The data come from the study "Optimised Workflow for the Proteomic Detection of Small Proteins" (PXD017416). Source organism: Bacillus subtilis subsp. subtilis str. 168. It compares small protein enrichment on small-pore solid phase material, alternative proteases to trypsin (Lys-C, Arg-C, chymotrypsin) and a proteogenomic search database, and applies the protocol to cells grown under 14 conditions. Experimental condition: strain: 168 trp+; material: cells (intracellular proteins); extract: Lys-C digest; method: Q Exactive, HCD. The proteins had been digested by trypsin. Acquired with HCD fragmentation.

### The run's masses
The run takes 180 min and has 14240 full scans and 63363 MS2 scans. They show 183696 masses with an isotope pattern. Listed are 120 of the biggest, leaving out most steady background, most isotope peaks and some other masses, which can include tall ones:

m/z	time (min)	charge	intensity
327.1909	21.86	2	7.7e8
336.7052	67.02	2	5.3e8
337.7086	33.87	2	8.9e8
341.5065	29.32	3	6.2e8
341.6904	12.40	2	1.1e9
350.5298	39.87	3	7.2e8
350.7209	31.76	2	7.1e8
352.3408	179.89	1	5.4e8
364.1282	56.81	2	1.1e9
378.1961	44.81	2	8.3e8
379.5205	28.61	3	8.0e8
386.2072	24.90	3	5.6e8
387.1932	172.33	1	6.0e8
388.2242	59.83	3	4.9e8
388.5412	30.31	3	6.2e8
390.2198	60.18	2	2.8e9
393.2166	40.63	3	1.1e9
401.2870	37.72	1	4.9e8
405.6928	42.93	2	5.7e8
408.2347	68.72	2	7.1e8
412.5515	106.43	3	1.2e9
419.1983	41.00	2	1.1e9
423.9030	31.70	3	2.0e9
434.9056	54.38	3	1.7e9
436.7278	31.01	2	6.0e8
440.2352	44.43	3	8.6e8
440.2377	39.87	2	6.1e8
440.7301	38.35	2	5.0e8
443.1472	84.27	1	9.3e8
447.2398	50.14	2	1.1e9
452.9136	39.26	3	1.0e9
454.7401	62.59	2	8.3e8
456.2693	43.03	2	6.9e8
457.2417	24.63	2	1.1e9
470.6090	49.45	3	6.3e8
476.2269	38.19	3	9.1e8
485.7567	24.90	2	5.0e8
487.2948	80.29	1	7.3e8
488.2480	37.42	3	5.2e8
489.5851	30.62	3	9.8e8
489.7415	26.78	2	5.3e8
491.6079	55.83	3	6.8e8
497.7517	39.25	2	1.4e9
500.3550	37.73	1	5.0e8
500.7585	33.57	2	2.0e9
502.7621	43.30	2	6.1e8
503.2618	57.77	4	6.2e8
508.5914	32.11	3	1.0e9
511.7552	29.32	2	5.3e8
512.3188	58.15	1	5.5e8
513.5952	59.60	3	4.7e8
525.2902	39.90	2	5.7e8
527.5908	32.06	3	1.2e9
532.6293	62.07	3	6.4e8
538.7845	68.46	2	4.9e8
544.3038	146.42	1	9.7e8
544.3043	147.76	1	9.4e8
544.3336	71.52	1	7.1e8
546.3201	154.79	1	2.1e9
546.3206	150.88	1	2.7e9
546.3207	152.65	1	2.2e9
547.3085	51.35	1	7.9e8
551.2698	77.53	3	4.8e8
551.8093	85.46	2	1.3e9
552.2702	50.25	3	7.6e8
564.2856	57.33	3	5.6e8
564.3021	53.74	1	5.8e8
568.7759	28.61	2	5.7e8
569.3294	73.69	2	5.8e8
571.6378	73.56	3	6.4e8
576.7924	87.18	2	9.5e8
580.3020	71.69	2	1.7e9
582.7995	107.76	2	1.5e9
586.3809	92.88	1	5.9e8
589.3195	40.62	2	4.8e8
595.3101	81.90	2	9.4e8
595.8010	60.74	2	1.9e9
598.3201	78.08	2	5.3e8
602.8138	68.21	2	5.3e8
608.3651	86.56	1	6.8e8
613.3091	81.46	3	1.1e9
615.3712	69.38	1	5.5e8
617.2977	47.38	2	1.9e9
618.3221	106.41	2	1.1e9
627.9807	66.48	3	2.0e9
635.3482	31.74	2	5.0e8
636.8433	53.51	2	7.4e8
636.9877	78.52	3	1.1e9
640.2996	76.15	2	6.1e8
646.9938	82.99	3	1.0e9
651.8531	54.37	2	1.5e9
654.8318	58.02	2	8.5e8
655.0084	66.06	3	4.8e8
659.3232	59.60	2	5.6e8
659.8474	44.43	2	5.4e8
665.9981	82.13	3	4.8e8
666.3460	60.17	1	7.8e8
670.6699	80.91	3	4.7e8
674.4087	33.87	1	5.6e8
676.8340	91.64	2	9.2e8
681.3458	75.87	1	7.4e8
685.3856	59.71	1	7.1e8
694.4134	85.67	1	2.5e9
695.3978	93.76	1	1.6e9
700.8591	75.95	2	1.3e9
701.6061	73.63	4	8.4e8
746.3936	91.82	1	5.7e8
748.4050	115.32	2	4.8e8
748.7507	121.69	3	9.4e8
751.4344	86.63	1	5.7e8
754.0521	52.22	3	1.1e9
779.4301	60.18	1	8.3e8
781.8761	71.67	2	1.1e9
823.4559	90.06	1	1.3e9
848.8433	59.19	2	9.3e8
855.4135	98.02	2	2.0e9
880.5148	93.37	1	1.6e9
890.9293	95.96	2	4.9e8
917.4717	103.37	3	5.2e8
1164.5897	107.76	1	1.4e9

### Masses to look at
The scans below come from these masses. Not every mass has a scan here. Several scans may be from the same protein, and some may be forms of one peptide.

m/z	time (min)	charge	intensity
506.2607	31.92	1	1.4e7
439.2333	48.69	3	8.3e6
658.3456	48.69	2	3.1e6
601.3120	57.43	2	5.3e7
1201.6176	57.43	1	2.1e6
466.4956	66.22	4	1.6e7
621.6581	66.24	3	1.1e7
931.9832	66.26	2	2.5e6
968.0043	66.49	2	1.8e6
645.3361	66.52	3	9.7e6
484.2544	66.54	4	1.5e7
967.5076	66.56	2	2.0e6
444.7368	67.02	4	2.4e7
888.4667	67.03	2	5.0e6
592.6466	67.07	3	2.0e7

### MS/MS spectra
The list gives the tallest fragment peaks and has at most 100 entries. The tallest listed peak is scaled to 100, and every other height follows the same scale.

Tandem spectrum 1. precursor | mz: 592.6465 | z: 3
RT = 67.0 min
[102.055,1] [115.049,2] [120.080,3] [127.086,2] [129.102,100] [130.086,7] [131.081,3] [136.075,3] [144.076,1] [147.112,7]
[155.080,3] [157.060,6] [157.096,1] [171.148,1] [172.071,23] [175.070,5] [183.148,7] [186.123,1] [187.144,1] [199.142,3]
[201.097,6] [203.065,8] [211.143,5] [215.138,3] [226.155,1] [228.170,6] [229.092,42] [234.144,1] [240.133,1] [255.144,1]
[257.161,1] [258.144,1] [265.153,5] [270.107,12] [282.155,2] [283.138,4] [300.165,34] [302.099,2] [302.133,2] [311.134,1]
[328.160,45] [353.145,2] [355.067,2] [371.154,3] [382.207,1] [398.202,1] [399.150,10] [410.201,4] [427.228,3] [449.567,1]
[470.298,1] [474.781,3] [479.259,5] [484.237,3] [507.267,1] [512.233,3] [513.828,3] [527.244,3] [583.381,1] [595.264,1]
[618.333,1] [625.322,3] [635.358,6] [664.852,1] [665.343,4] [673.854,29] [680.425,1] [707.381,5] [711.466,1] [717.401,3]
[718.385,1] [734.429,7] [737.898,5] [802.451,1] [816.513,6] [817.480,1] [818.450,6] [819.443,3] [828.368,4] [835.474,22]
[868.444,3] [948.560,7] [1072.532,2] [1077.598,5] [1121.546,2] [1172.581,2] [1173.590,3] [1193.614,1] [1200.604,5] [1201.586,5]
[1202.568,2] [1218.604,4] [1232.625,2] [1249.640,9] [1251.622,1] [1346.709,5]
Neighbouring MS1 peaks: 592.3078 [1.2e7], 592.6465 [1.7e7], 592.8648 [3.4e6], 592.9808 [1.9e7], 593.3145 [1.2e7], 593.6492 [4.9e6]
Fragment annotation:
147.112	y1 +K
479.259	y4 +FGQ
240.133	y4++
635.358	y5 +R
734.429	y6 +V
835.474	y7 +T
948.560	y8 +L
474.781	y8++
1077.598	y9 +E
1249.640	y11 +GD
625.322	y11++
1346.709	y12 +P
673.854	y12++
737.898	y13++ +K
203.065	b2 +SD
302.133	b3 +V
828.368	b8
129.102	y1-H2O
130.086	y1-NH3
257.161	y2-H2O
258.144	y2-NH3
618.333	y5-NH3
717.401	y6-NH3
818.450	y7-NH3
1232.625	y11-NH3
664.852	y12-H2O++
665.343	y12-NH3++
175.070	a2
270.107	int. PGD
302.099	int. GDE
398.202	int. KPGD
399.150	int. PGDE
512.233	int. PGDEL
102.055	imm. E
120.080	imm. F
ID: SDVKPGDELTVRFGQK (0.99)

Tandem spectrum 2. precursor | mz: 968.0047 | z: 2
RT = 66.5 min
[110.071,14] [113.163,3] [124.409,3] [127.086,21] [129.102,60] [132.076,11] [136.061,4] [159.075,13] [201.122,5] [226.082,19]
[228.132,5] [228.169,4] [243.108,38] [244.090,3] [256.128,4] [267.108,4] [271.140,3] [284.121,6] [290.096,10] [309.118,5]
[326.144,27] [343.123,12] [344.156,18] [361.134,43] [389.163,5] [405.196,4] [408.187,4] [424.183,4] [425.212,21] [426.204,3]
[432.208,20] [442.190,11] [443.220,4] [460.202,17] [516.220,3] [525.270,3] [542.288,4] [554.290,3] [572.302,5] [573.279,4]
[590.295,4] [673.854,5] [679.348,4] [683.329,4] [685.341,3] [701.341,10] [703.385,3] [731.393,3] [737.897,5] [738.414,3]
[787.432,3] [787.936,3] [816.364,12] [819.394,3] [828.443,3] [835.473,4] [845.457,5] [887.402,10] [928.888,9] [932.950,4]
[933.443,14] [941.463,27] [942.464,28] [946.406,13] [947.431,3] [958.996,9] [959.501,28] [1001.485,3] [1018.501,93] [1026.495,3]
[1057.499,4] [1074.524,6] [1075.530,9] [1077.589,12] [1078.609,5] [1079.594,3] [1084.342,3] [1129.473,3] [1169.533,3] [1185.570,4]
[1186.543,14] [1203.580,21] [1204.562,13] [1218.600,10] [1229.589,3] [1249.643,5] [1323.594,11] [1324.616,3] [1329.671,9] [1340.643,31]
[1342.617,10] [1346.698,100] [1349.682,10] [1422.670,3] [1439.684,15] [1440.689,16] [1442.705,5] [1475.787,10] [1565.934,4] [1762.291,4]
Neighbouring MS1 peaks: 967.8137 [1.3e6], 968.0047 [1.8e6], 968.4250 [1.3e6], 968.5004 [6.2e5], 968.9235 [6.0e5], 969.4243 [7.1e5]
Fragment annotation:
835.473	y7
1077.589	y9 +EL
1249.643	y11 +GD
1346.698	y12 +P
673.854	y12++
737.897	y13++ +K
787.432	y14++ +V
159.075	b2 +AS
361.134	b4 +SD
460.202	b5 +V
685.341	b7 +KP
129.102	y1-H2O
1329.671	y12-NH3
343.123	b4-H2O
442.190	b5-H2O
432.208	a5
290.096	int. SSD
389.163	int. SSDV
787.936	y14++ 13C
ID: ASSDVKPGDELTVRFGQK selected as M+1 (0.90)

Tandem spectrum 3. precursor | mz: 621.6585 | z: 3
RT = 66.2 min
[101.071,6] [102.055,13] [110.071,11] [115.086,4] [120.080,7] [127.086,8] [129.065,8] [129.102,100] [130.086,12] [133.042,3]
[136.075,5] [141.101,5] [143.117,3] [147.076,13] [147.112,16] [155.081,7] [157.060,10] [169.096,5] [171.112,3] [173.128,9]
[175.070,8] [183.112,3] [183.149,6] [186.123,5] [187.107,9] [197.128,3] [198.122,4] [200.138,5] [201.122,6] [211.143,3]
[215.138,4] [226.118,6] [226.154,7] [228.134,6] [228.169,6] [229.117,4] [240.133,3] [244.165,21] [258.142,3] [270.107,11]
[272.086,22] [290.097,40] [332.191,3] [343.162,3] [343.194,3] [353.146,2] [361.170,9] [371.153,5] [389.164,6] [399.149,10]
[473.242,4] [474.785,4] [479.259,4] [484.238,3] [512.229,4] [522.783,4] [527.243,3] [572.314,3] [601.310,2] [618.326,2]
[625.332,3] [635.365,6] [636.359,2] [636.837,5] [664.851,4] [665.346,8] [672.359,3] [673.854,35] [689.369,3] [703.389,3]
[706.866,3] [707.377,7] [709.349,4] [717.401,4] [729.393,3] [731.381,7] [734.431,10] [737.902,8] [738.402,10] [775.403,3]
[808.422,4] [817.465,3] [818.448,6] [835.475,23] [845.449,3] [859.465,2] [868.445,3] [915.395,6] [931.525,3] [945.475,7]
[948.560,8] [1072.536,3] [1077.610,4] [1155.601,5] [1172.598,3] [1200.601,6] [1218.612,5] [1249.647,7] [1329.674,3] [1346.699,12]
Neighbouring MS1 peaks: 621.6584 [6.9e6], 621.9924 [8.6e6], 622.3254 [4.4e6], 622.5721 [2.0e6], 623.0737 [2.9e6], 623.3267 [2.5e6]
Compared with scan 1, the neutral mass is about 87.04 Da heavier. Shared peaks include scan 1's y8, y8++, y9, y11, y11++, y12, y12++ and y13++. Shifted by that mass: scan 1's b2 to 290.097 (b3 here), b3 to 389.164 (b4 here), b8 to 915.395 (b9 here).
Fragment annotation:
147.112	y1 +K
332.191	y3 +GQ
479.259	y4 +F
240.133	y4++
635.365	y5 +R
734.431	y6 +V
835.475	y7 +T
948.560	y8 +L
474.785	y8++
1077.610	y9 +E
1249.647	y11 +GD
625.332	y11++
1346.699	y12 +P
673.854	y12++
737.902	y13++ +K
175.070	b2 +SS
290.097	b3 +D
389.164	b4 +V
915.395	b9
129.102	y1-H2O
130.086	y1-NH3
258.142	y2-NH3
717.401	y6-NH3
817.465	y7-H2O
818.448	y7-NH3
931.525	y8-NH3
1329.674	y12-NH3
664.851	y12-H2O++
665.346	y12-NH3++
729.393	y13-NH3++
157.060	b2-H2O
272.086	b3-H2O
371.153	b4-H2O
147.076	a2
361.170	a4
127.086	int. PG-CO
155.081	int. PG
173.128	int. TV-CO
183.112	int. TV-H2O
197.128	int. LT-H2O
201.122	int. TV
215.138	int. LT
226.154	int. KP
228.169	int. VK
270.107	int. PGD
343.194	int. DVK
399.149	int. PGDE
101.071	imm. Q
102.055	imm. E
120.080	imm. F
738.402	y13++ 13C
ID: SSDVKPGDELTVRFGQK (0.99)

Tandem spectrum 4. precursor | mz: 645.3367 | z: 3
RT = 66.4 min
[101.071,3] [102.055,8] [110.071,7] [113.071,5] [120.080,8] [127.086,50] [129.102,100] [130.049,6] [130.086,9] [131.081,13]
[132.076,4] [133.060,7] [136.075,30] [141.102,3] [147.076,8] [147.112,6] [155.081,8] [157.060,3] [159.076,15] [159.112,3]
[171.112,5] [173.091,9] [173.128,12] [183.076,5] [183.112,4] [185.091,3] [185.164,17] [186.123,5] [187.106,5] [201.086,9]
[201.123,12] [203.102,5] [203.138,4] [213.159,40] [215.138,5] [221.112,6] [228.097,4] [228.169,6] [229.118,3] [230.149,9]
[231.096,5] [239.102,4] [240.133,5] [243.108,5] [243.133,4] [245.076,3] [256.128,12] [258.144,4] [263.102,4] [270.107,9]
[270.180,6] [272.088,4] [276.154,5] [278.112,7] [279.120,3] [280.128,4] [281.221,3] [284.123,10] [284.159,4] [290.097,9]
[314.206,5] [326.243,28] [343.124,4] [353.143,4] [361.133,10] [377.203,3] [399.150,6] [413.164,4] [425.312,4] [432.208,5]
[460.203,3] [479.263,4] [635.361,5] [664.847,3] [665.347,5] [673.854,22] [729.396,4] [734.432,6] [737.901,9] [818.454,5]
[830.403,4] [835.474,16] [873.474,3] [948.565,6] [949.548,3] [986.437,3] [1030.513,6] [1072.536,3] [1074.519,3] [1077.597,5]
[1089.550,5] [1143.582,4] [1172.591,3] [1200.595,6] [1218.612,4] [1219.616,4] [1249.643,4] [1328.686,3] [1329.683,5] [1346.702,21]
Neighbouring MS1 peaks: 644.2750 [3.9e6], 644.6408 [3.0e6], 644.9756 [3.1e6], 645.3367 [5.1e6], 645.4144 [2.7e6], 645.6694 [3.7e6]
Against scan 3, the neutral mass is about 71.03 Da heavier. Shared peaks include scan 3's y6, y7, y8, y9, y11, y12, y12++ and y13++. Moved by the same mass: that scan's b3 to 361.133 (b4 here), b4 to 460.203 (b5 here), b9 to 986.437 (b10 here).
Fragment annotation:
147.112	y1 +K
479.263	y4 +FGQ
240.133	y4++
635.361	y5 +R
734.432	y6 +V
835.474	y7 +T
948.565	y8 +L
1077.597	y9 +E
1249.643	y11 +GD
1346.702	y12 +P
673.854	y12++
737.901	y13++ +K
159.076	b2 +AS
361.133	b4 +SD
460.203	b5 +V
986.437	b10
129.102	y1-H2O
130.086	y1-NH3
258.144	y2-NH3
818.454	y7-NH3
1328.686	y12-H2O
1329.683	y12-NH3
664.847	y12-H2O++
665.347	y12-NH3++
729.396	y13-NH3++
228.097	b3-H2O
343.124	b4-H2O
131.081	a2
432.208	a5
270.107	int. PGD
272.088	int. SSD-H2O
290.097	int. SSD
314.206	int. LTV
399.150	int. PGDE
101.071	imm. Q
102.055	imm. E
120.080	imm. F
ID: ASSDVKPGDELTVRFGQK (0.99)

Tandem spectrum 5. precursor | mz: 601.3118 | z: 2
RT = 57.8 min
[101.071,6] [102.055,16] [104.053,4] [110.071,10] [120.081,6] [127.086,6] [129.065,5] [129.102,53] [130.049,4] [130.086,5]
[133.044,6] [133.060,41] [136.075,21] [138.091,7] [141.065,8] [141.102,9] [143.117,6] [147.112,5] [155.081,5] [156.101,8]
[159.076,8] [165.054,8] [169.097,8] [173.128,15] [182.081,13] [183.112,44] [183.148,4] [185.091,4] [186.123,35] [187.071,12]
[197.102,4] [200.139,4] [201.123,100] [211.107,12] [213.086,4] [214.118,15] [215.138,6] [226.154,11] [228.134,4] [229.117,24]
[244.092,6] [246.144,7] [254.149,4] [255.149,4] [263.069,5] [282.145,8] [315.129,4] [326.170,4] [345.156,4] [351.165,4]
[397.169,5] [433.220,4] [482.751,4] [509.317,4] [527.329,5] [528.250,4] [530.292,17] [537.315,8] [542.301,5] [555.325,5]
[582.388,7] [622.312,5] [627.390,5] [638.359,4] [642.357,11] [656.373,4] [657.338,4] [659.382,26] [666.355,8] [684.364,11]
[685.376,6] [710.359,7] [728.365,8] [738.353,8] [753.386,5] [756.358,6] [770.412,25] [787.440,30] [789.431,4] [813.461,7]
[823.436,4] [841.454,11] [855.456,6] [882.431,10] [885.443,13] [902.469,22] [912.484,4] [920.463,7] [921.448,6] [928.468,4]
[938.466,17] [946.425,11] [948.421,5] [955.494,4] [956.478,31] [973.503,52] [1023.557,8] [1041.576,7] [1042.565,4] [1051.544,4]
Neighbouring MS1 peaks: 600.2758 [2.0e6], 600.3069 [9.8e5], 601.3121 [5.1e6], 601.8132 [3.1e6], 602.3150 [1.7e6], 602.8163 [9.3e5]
Fragment annotation:
133.060	y1 +N
246.144	y2 +I
659.382	y6
787.440	y7 +Q
902.469	y8 +D
973.503	y9 +A
229.117	b2 +EV
756.358	b7
956.478	b9 +IS
228.134	y2-H2O
642.357	y6-NH3
770.412	y7-NH3
885.443	y8-NH3
955.494	y9-H2O
211.107	b2-H2O
282.145	b3-H2O
397.169	b4-H2O
738.353	b7-H2O
938.466	b9-H2O
1051.544	b10-H2O
102.055	a1
201.123	a2
728.365	a7
159.076	int. AD-CO
187.071	int. AD
244.092	int. DQ
315.129	int. ADQ
101.071	imm. Q
ID: EVADQGRISIN (0.99)

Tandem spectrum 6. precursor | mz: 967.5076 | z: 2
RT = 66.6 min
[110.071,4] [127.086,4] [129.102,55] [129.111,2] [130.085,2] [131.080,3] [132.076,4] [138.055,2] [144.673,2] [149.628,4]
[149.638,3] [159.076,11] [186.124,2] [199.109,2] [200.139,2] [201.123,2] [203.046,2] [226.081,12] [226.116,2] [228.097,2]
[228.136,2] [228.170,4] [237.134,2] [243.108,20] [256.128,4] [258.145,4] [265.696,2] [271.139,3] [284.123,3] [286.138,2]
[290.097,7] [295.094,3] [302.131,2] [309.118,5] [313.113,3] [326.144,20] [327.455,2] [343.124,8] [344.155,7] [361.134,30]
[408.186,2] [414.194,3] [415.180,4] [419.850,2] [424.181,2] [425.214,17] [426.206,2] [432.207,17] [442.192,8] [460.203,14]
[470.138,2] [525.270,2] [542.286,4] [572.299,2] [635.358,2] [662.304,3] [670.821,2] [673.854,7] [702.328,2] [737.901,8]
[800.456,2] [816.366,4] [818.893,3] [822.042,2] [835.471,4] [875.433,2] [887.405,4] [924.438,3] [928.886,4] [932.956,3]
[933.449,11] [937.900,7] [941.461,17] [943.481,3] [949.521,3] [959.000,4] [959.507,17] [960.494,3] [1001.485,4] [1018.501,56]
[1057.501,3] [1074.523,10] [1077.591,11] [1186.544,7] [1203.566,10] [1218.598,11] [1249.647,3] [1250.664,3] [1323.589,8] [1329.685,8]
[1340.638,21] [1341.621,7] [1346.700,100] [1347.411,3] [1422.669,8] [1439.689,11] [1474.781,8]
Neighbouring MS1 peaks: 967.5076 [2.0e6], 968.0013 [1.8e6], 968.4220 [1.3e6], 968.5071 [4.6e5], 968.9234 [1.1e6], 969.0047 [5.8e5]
The same neutral mass as scan 4, in a different charge state and at about the same time. The peaks in common include that scan's b5, y5, y7, y9, y11, y12, y12++ and y13++.
Fragment annotation:
635.358	y5
835.471	y7 +TV
1077.591	y9 +EL
1249.647	y11 +GD
1346.700	y12 +P
673.854	y12++
1474.781	y13 +K
737.901	y13++
159.076	b2 +AS
361.134	b4 +SD
460.203	b5 +V
129.102	y1-H2O
130.085	y1-NH3
258.145	y2-NH3
1329.685	y12-NH3
228.097	b3-H2O
343.124	b4-H2O
442.192	b5-H2O
131.080	a2
432.207	a5
284.123	int. SDV-H2O
290.097	int. SSD
302.131	int. SDV
415.180	int. GDEL
129.111	imm. R
ID: ASSDVKPGDELTVRFGQK (0.90)

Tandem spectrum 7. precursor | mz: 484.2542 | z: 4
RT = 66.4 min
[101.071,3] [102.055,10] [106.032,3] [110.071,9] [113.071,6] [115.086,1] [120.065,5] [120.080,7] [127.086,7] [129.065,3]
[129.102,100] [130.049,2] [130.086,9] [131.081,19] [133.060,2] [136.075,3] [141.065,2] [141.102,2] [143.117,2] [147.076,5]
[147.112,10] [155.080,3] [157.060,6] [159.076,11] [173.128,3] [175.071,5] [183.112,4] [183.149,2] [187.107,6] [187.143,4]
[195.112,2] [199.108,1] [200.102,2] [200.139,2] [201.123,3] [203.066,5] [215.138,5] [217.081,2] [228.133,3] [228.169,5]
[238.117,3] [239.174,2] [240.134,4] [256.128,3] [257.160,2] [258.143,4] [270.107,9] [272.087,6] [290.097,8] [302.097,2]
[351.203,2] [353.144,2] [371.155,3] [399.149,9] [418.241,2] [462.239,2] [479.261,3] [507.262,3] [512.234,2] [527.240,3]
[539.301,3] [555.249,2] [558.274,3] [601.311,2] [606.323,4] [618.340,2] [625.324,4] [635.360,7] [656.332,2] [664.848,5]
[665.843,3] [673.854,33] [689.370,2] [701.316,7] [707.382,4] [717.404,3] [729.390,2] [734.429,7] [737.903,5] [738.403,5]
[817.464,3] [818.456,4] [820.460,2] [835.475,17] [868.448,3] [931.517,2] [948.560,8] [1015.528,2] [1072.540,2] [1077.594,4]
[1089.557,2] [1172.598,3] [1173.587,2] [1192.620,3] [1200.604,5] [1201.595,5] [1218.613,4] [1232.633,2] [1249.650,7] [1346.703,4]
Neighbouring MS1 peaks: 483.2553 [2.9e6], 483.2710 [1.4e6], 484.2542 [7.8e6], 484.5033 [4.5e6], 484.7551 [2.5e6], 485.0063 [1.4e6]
The same neutral mass as scan 4, at another charge and at about the same time. Shared peaks include scan 4's y6, y7, y8, y9, y11, y12, y12++ and y13++.
Fragment annotation:
147.112	y1 +K
479.261	y4 +FGQ
240.134	y4++
635.360	y5 +R
734.429	y6 +V
835.475	y7 +T
418.241	y7++
948.560	y8 +L
1077.594	y9 +E
539.301	y9++
1192.620	y10 +D
1249.650	y11 +G
625.324	y11++
1346.703	y12 +P
673.854	y12++
737.903	y13++ +K
159.076	b2 +AS
129.102	y1-H2O
130.086	y1-NH3
257.160	y2-H2O
258.143	y2-NH3
717.404	y6-NH3
817.464	y7-H2O
818.456	y7-NH3
1232.633	y11-NH3
664.848	y12-H2O++
729.390	y13-NH3++
141.065	b2-H2O
131.081	a2
270.107	int. PGD
272.087	int. SSD-H2O
290.097	int. SSD
302.097	int. GDE
399.149	int. PGDE
512.234	int. PGDEL
101.071	imm. Q
102.055	imm. E
120.080	imm. F
738.403	y13++ 13C
ID: ASSDVKPGDELTVRFGQK (0.99)

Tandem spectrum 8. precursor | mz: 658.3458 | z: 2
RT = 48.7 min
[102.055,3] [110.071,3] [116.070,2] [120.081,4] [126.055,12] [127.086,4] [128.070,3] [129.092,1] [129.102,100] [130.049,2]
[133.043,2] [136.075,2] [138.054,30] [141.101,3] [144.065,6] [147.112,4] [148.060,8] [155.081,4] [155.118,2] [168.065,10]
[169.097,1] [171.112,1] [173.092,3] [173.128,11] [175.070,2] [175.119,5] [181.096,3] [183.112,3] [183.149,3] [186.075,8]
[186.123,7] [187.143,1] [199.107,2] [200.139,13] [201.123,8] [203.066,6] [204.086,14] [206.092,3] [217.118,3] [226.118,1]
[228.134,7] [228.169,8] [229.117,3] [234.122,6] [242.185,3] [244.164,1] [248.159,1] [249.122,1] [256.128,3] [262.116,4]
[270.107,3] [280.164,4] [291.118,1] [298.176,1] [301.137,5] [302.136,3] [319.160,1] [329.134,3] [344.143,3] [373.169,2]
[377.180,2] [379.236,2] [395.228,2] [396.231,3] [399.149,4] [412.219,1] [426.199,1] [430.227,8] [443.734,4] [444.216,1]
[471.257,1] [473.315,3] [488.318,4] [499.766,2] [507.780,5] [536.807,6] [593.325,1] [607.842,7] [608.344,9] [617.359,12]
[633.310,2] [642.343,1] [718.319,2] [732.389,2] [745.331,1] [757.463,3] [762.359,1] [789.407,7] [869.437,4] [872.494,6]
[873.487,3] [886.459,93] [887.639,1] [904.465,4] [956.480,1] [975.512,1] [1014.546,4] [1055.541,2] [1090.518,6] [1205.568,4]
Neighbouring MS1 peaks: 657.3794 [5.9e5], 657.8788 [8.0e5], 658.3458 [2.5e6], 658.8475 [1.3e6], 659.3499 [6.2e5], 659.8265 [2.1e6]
Relative to scan 1, the neutral mass is about 460.24 Da lighter. The peaks in common include scan 1's b2 and b3. Moved by the same mass: scan 1's y5 to 175.119 (y1 here), y8 to 488.318 (y4 here), y9 to 617.359 (y5 here), y11 to 789.407 (y7 here), y12 to 886.459 (y8 here).
Fragment annotation:
175.119	y1 +R
488.318	y4 +LTV
617.359	y5 +E
732.389	y6 +D
789.407	y7 +G
886.459	y8 +P
443.734	y8++
1014.546	y9 +K
507.780	y9++
203.066	b2 +SD
302.136	b3 +V
430.227	b4 +K
869.437	y8-NH3
412.219	b4-H2O
175.070	a2
270.107	int. PGD
399.149	int. PGDE
102.055	imm. E
ID: SDVKPGDELTVR (0.99)

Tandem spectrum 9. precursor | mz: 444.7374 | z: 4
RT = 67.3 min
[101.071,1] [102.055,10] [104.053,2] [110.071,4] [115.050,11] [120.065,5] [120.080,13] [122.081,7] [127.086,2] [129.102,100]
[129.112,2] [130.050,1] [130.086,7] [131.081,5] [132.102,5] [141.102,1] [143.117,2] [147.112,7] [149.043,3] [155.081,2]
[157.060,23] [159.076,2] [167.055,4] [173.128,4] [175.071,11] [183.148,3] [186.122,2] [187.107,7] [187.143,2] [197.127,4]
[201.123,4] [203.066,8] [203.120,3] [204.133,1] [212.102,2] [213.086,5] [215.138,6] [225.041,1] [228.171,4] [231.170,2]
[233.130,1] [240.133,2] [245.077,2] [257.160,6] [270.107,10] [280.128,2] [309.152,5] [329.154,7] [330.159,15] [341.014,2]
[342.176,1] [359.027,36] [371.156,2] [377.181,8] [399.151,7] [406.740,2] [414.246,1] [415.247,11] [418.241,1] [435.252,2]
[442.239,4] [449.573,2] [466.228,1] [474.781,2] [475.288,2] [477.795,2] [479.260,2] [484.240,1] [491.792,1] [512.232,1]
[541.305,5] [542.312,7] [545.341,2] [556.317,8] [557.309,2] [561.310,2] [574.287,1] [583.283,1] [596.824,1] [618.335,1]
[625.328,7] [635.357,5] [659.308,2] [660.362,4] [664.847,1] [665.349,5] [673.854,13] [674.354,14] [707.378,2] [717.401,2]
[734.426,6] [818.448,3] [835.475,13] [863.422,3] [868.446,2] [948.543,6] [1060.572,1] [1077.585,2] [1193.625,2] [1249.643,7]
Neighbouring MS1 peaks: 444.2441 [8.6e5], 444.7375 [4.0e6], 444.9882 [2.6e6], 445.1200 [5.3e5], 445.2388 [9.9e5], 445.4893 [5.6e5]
Same neutral mass as scan 1, in a different charge state and at about the same time. Recurring here: scan 1's y4++, y5, y6, y7, y8++, y11, y11++ and y12++.
Fragment annotation:
147.112	y1 +K
479.260	y4 +FGQ
240.133	y4++
635.357	y5 +R
734.426	y6 +V
835.475	y7 +T
418.241	y7++
474.781	y8++ +L
596.824	y10++ +DE
1249.643	y11 +G
625.328	y11++
673.854	y12++ +P
449.573	y12+++
203.066	b2 +SD
129.102	y1-H2O
130.086	y1-NH3
257.160	y2-H2O
618.335	y5-NH3
717.401	y6-NH3
818.448	y7-NH3
1060.572	y9-NH3
664.847	y12-H2O++
175.071	a2
270.107	int. PGD
399.151	int. PGDE
512.232	int. PGDEL
101.071	imm. Q
102.055	imm. E
120.080	imm. F
129.112	imm. R
674.354	y12++ 13C
ID: SDVKPGDELTVRFGQK (0.99)

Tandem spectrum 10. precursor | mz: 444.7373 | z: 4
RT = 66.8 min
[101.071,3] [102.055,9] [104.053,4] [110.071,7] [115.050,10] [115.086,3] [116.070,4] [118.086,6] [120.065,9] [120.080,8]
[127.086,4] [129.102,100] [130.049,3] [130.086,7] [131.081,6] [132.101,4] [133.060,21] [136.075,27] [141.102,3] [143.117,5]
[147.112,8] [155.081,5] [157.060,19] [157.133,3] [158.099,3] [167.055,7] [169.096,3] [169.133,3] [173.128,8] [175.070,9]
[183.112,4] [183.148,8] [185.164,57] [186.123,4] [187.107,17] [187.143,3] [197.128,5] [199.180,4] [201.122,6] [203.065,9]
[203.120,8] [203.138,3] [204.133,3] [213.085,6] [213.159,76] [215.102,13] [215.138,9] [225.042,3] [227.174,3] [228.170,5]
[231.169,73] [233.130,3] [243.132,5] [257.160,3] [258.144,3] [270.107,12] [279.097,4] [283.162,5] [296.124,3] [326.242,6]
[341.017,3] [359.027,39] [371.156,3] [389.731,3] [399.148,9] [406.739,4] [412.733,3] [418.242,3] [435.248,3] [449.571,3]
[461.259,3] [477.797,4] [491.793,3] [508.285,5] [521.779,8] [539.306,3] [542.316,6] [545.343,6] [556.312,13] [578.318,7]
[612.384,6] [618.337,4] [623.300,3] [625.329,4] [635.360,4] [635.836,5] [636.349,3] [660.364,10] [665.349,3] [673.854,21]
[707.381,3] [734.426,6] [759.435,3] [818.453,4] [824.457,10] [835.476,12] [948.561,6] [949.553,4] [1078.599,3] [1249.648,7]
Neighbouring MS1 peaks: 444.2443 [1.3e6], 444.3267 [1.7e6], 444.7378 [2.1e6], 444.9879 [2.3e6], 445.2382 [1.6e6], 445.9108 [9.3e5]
Same precursor as scan 9. Shared peaks include scan 9's y5, y6, y7, y7++, y11, y11++, y12++ and y12+++.
Fragment annotation:
147.112	y1 +K
635.360	y5
734.426	y6 +V
835.476	y7 +T
418.242	y7++
948.561	y8 +L
539.306	y9++ +E
1249.648	y11 +GD
625.329	y11++
673.854	y12++ +P
449.571	y12+++
203.065	b2 +SD
129.102	y1-H2O
130.086	y1-NH3
257.160	y2-H2O
258.144	y2-NH3
618.337	y5-NH3
818.453	y7-NH3
175.070	a2
101.071	imm. Q
102.055	imm. E
120.080	imm. F
ID: SDVKPGDELTVRFGQK (0.90)

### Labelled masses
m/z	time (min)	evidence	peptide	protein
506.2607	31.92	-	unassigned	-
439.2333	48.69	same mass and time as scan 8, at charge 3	SDVKPGDELTVR	rqcP
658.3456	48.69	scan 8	SDVKPGDELTVR	rqcP
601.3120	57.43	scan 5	EVADQGRISIN	rqcP
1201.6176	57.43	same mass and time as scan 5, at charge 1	EVADQGRISIN	rqcP
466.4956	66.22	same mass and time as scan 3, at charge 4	SSDVKPGDELTVRFGQK	rqcP
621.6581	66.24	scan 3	SSDVKPGDELTVRFGQK	rqcP
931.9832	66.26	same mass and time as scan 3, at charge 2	SSDVKPGDELTVRFGQK	rqcP
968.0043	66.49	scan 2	ASSDVKPGDELTVRFGQK selected as M+1	rqcP
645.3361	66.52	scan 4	ASSDVKPGDELTVRFGQK	rqcP
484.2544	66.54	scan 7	ASSDVKPGDELTVRFGQK	rqcP
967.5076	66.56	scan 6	ASSDVKPGDELTVRFGQK	rqcP
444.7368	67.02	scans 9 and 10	SDVKPGDELTVRFGQK	rqcP
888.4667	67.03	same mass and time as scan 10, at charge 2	SDVKPGDELTVRFGQK	rqcP
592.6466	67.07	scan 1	SDVKPGDELTVRFGQK	rqcP

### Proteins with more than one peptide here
- Scans 1, 2, 3, 4, 5, 6, 7, 8, 9 and 10: 5 peptides of RQC P-site tRNA stabilizing factor (rqcP, P37557). These scans cover residues 21-31 and 37-54 of its 86 residues.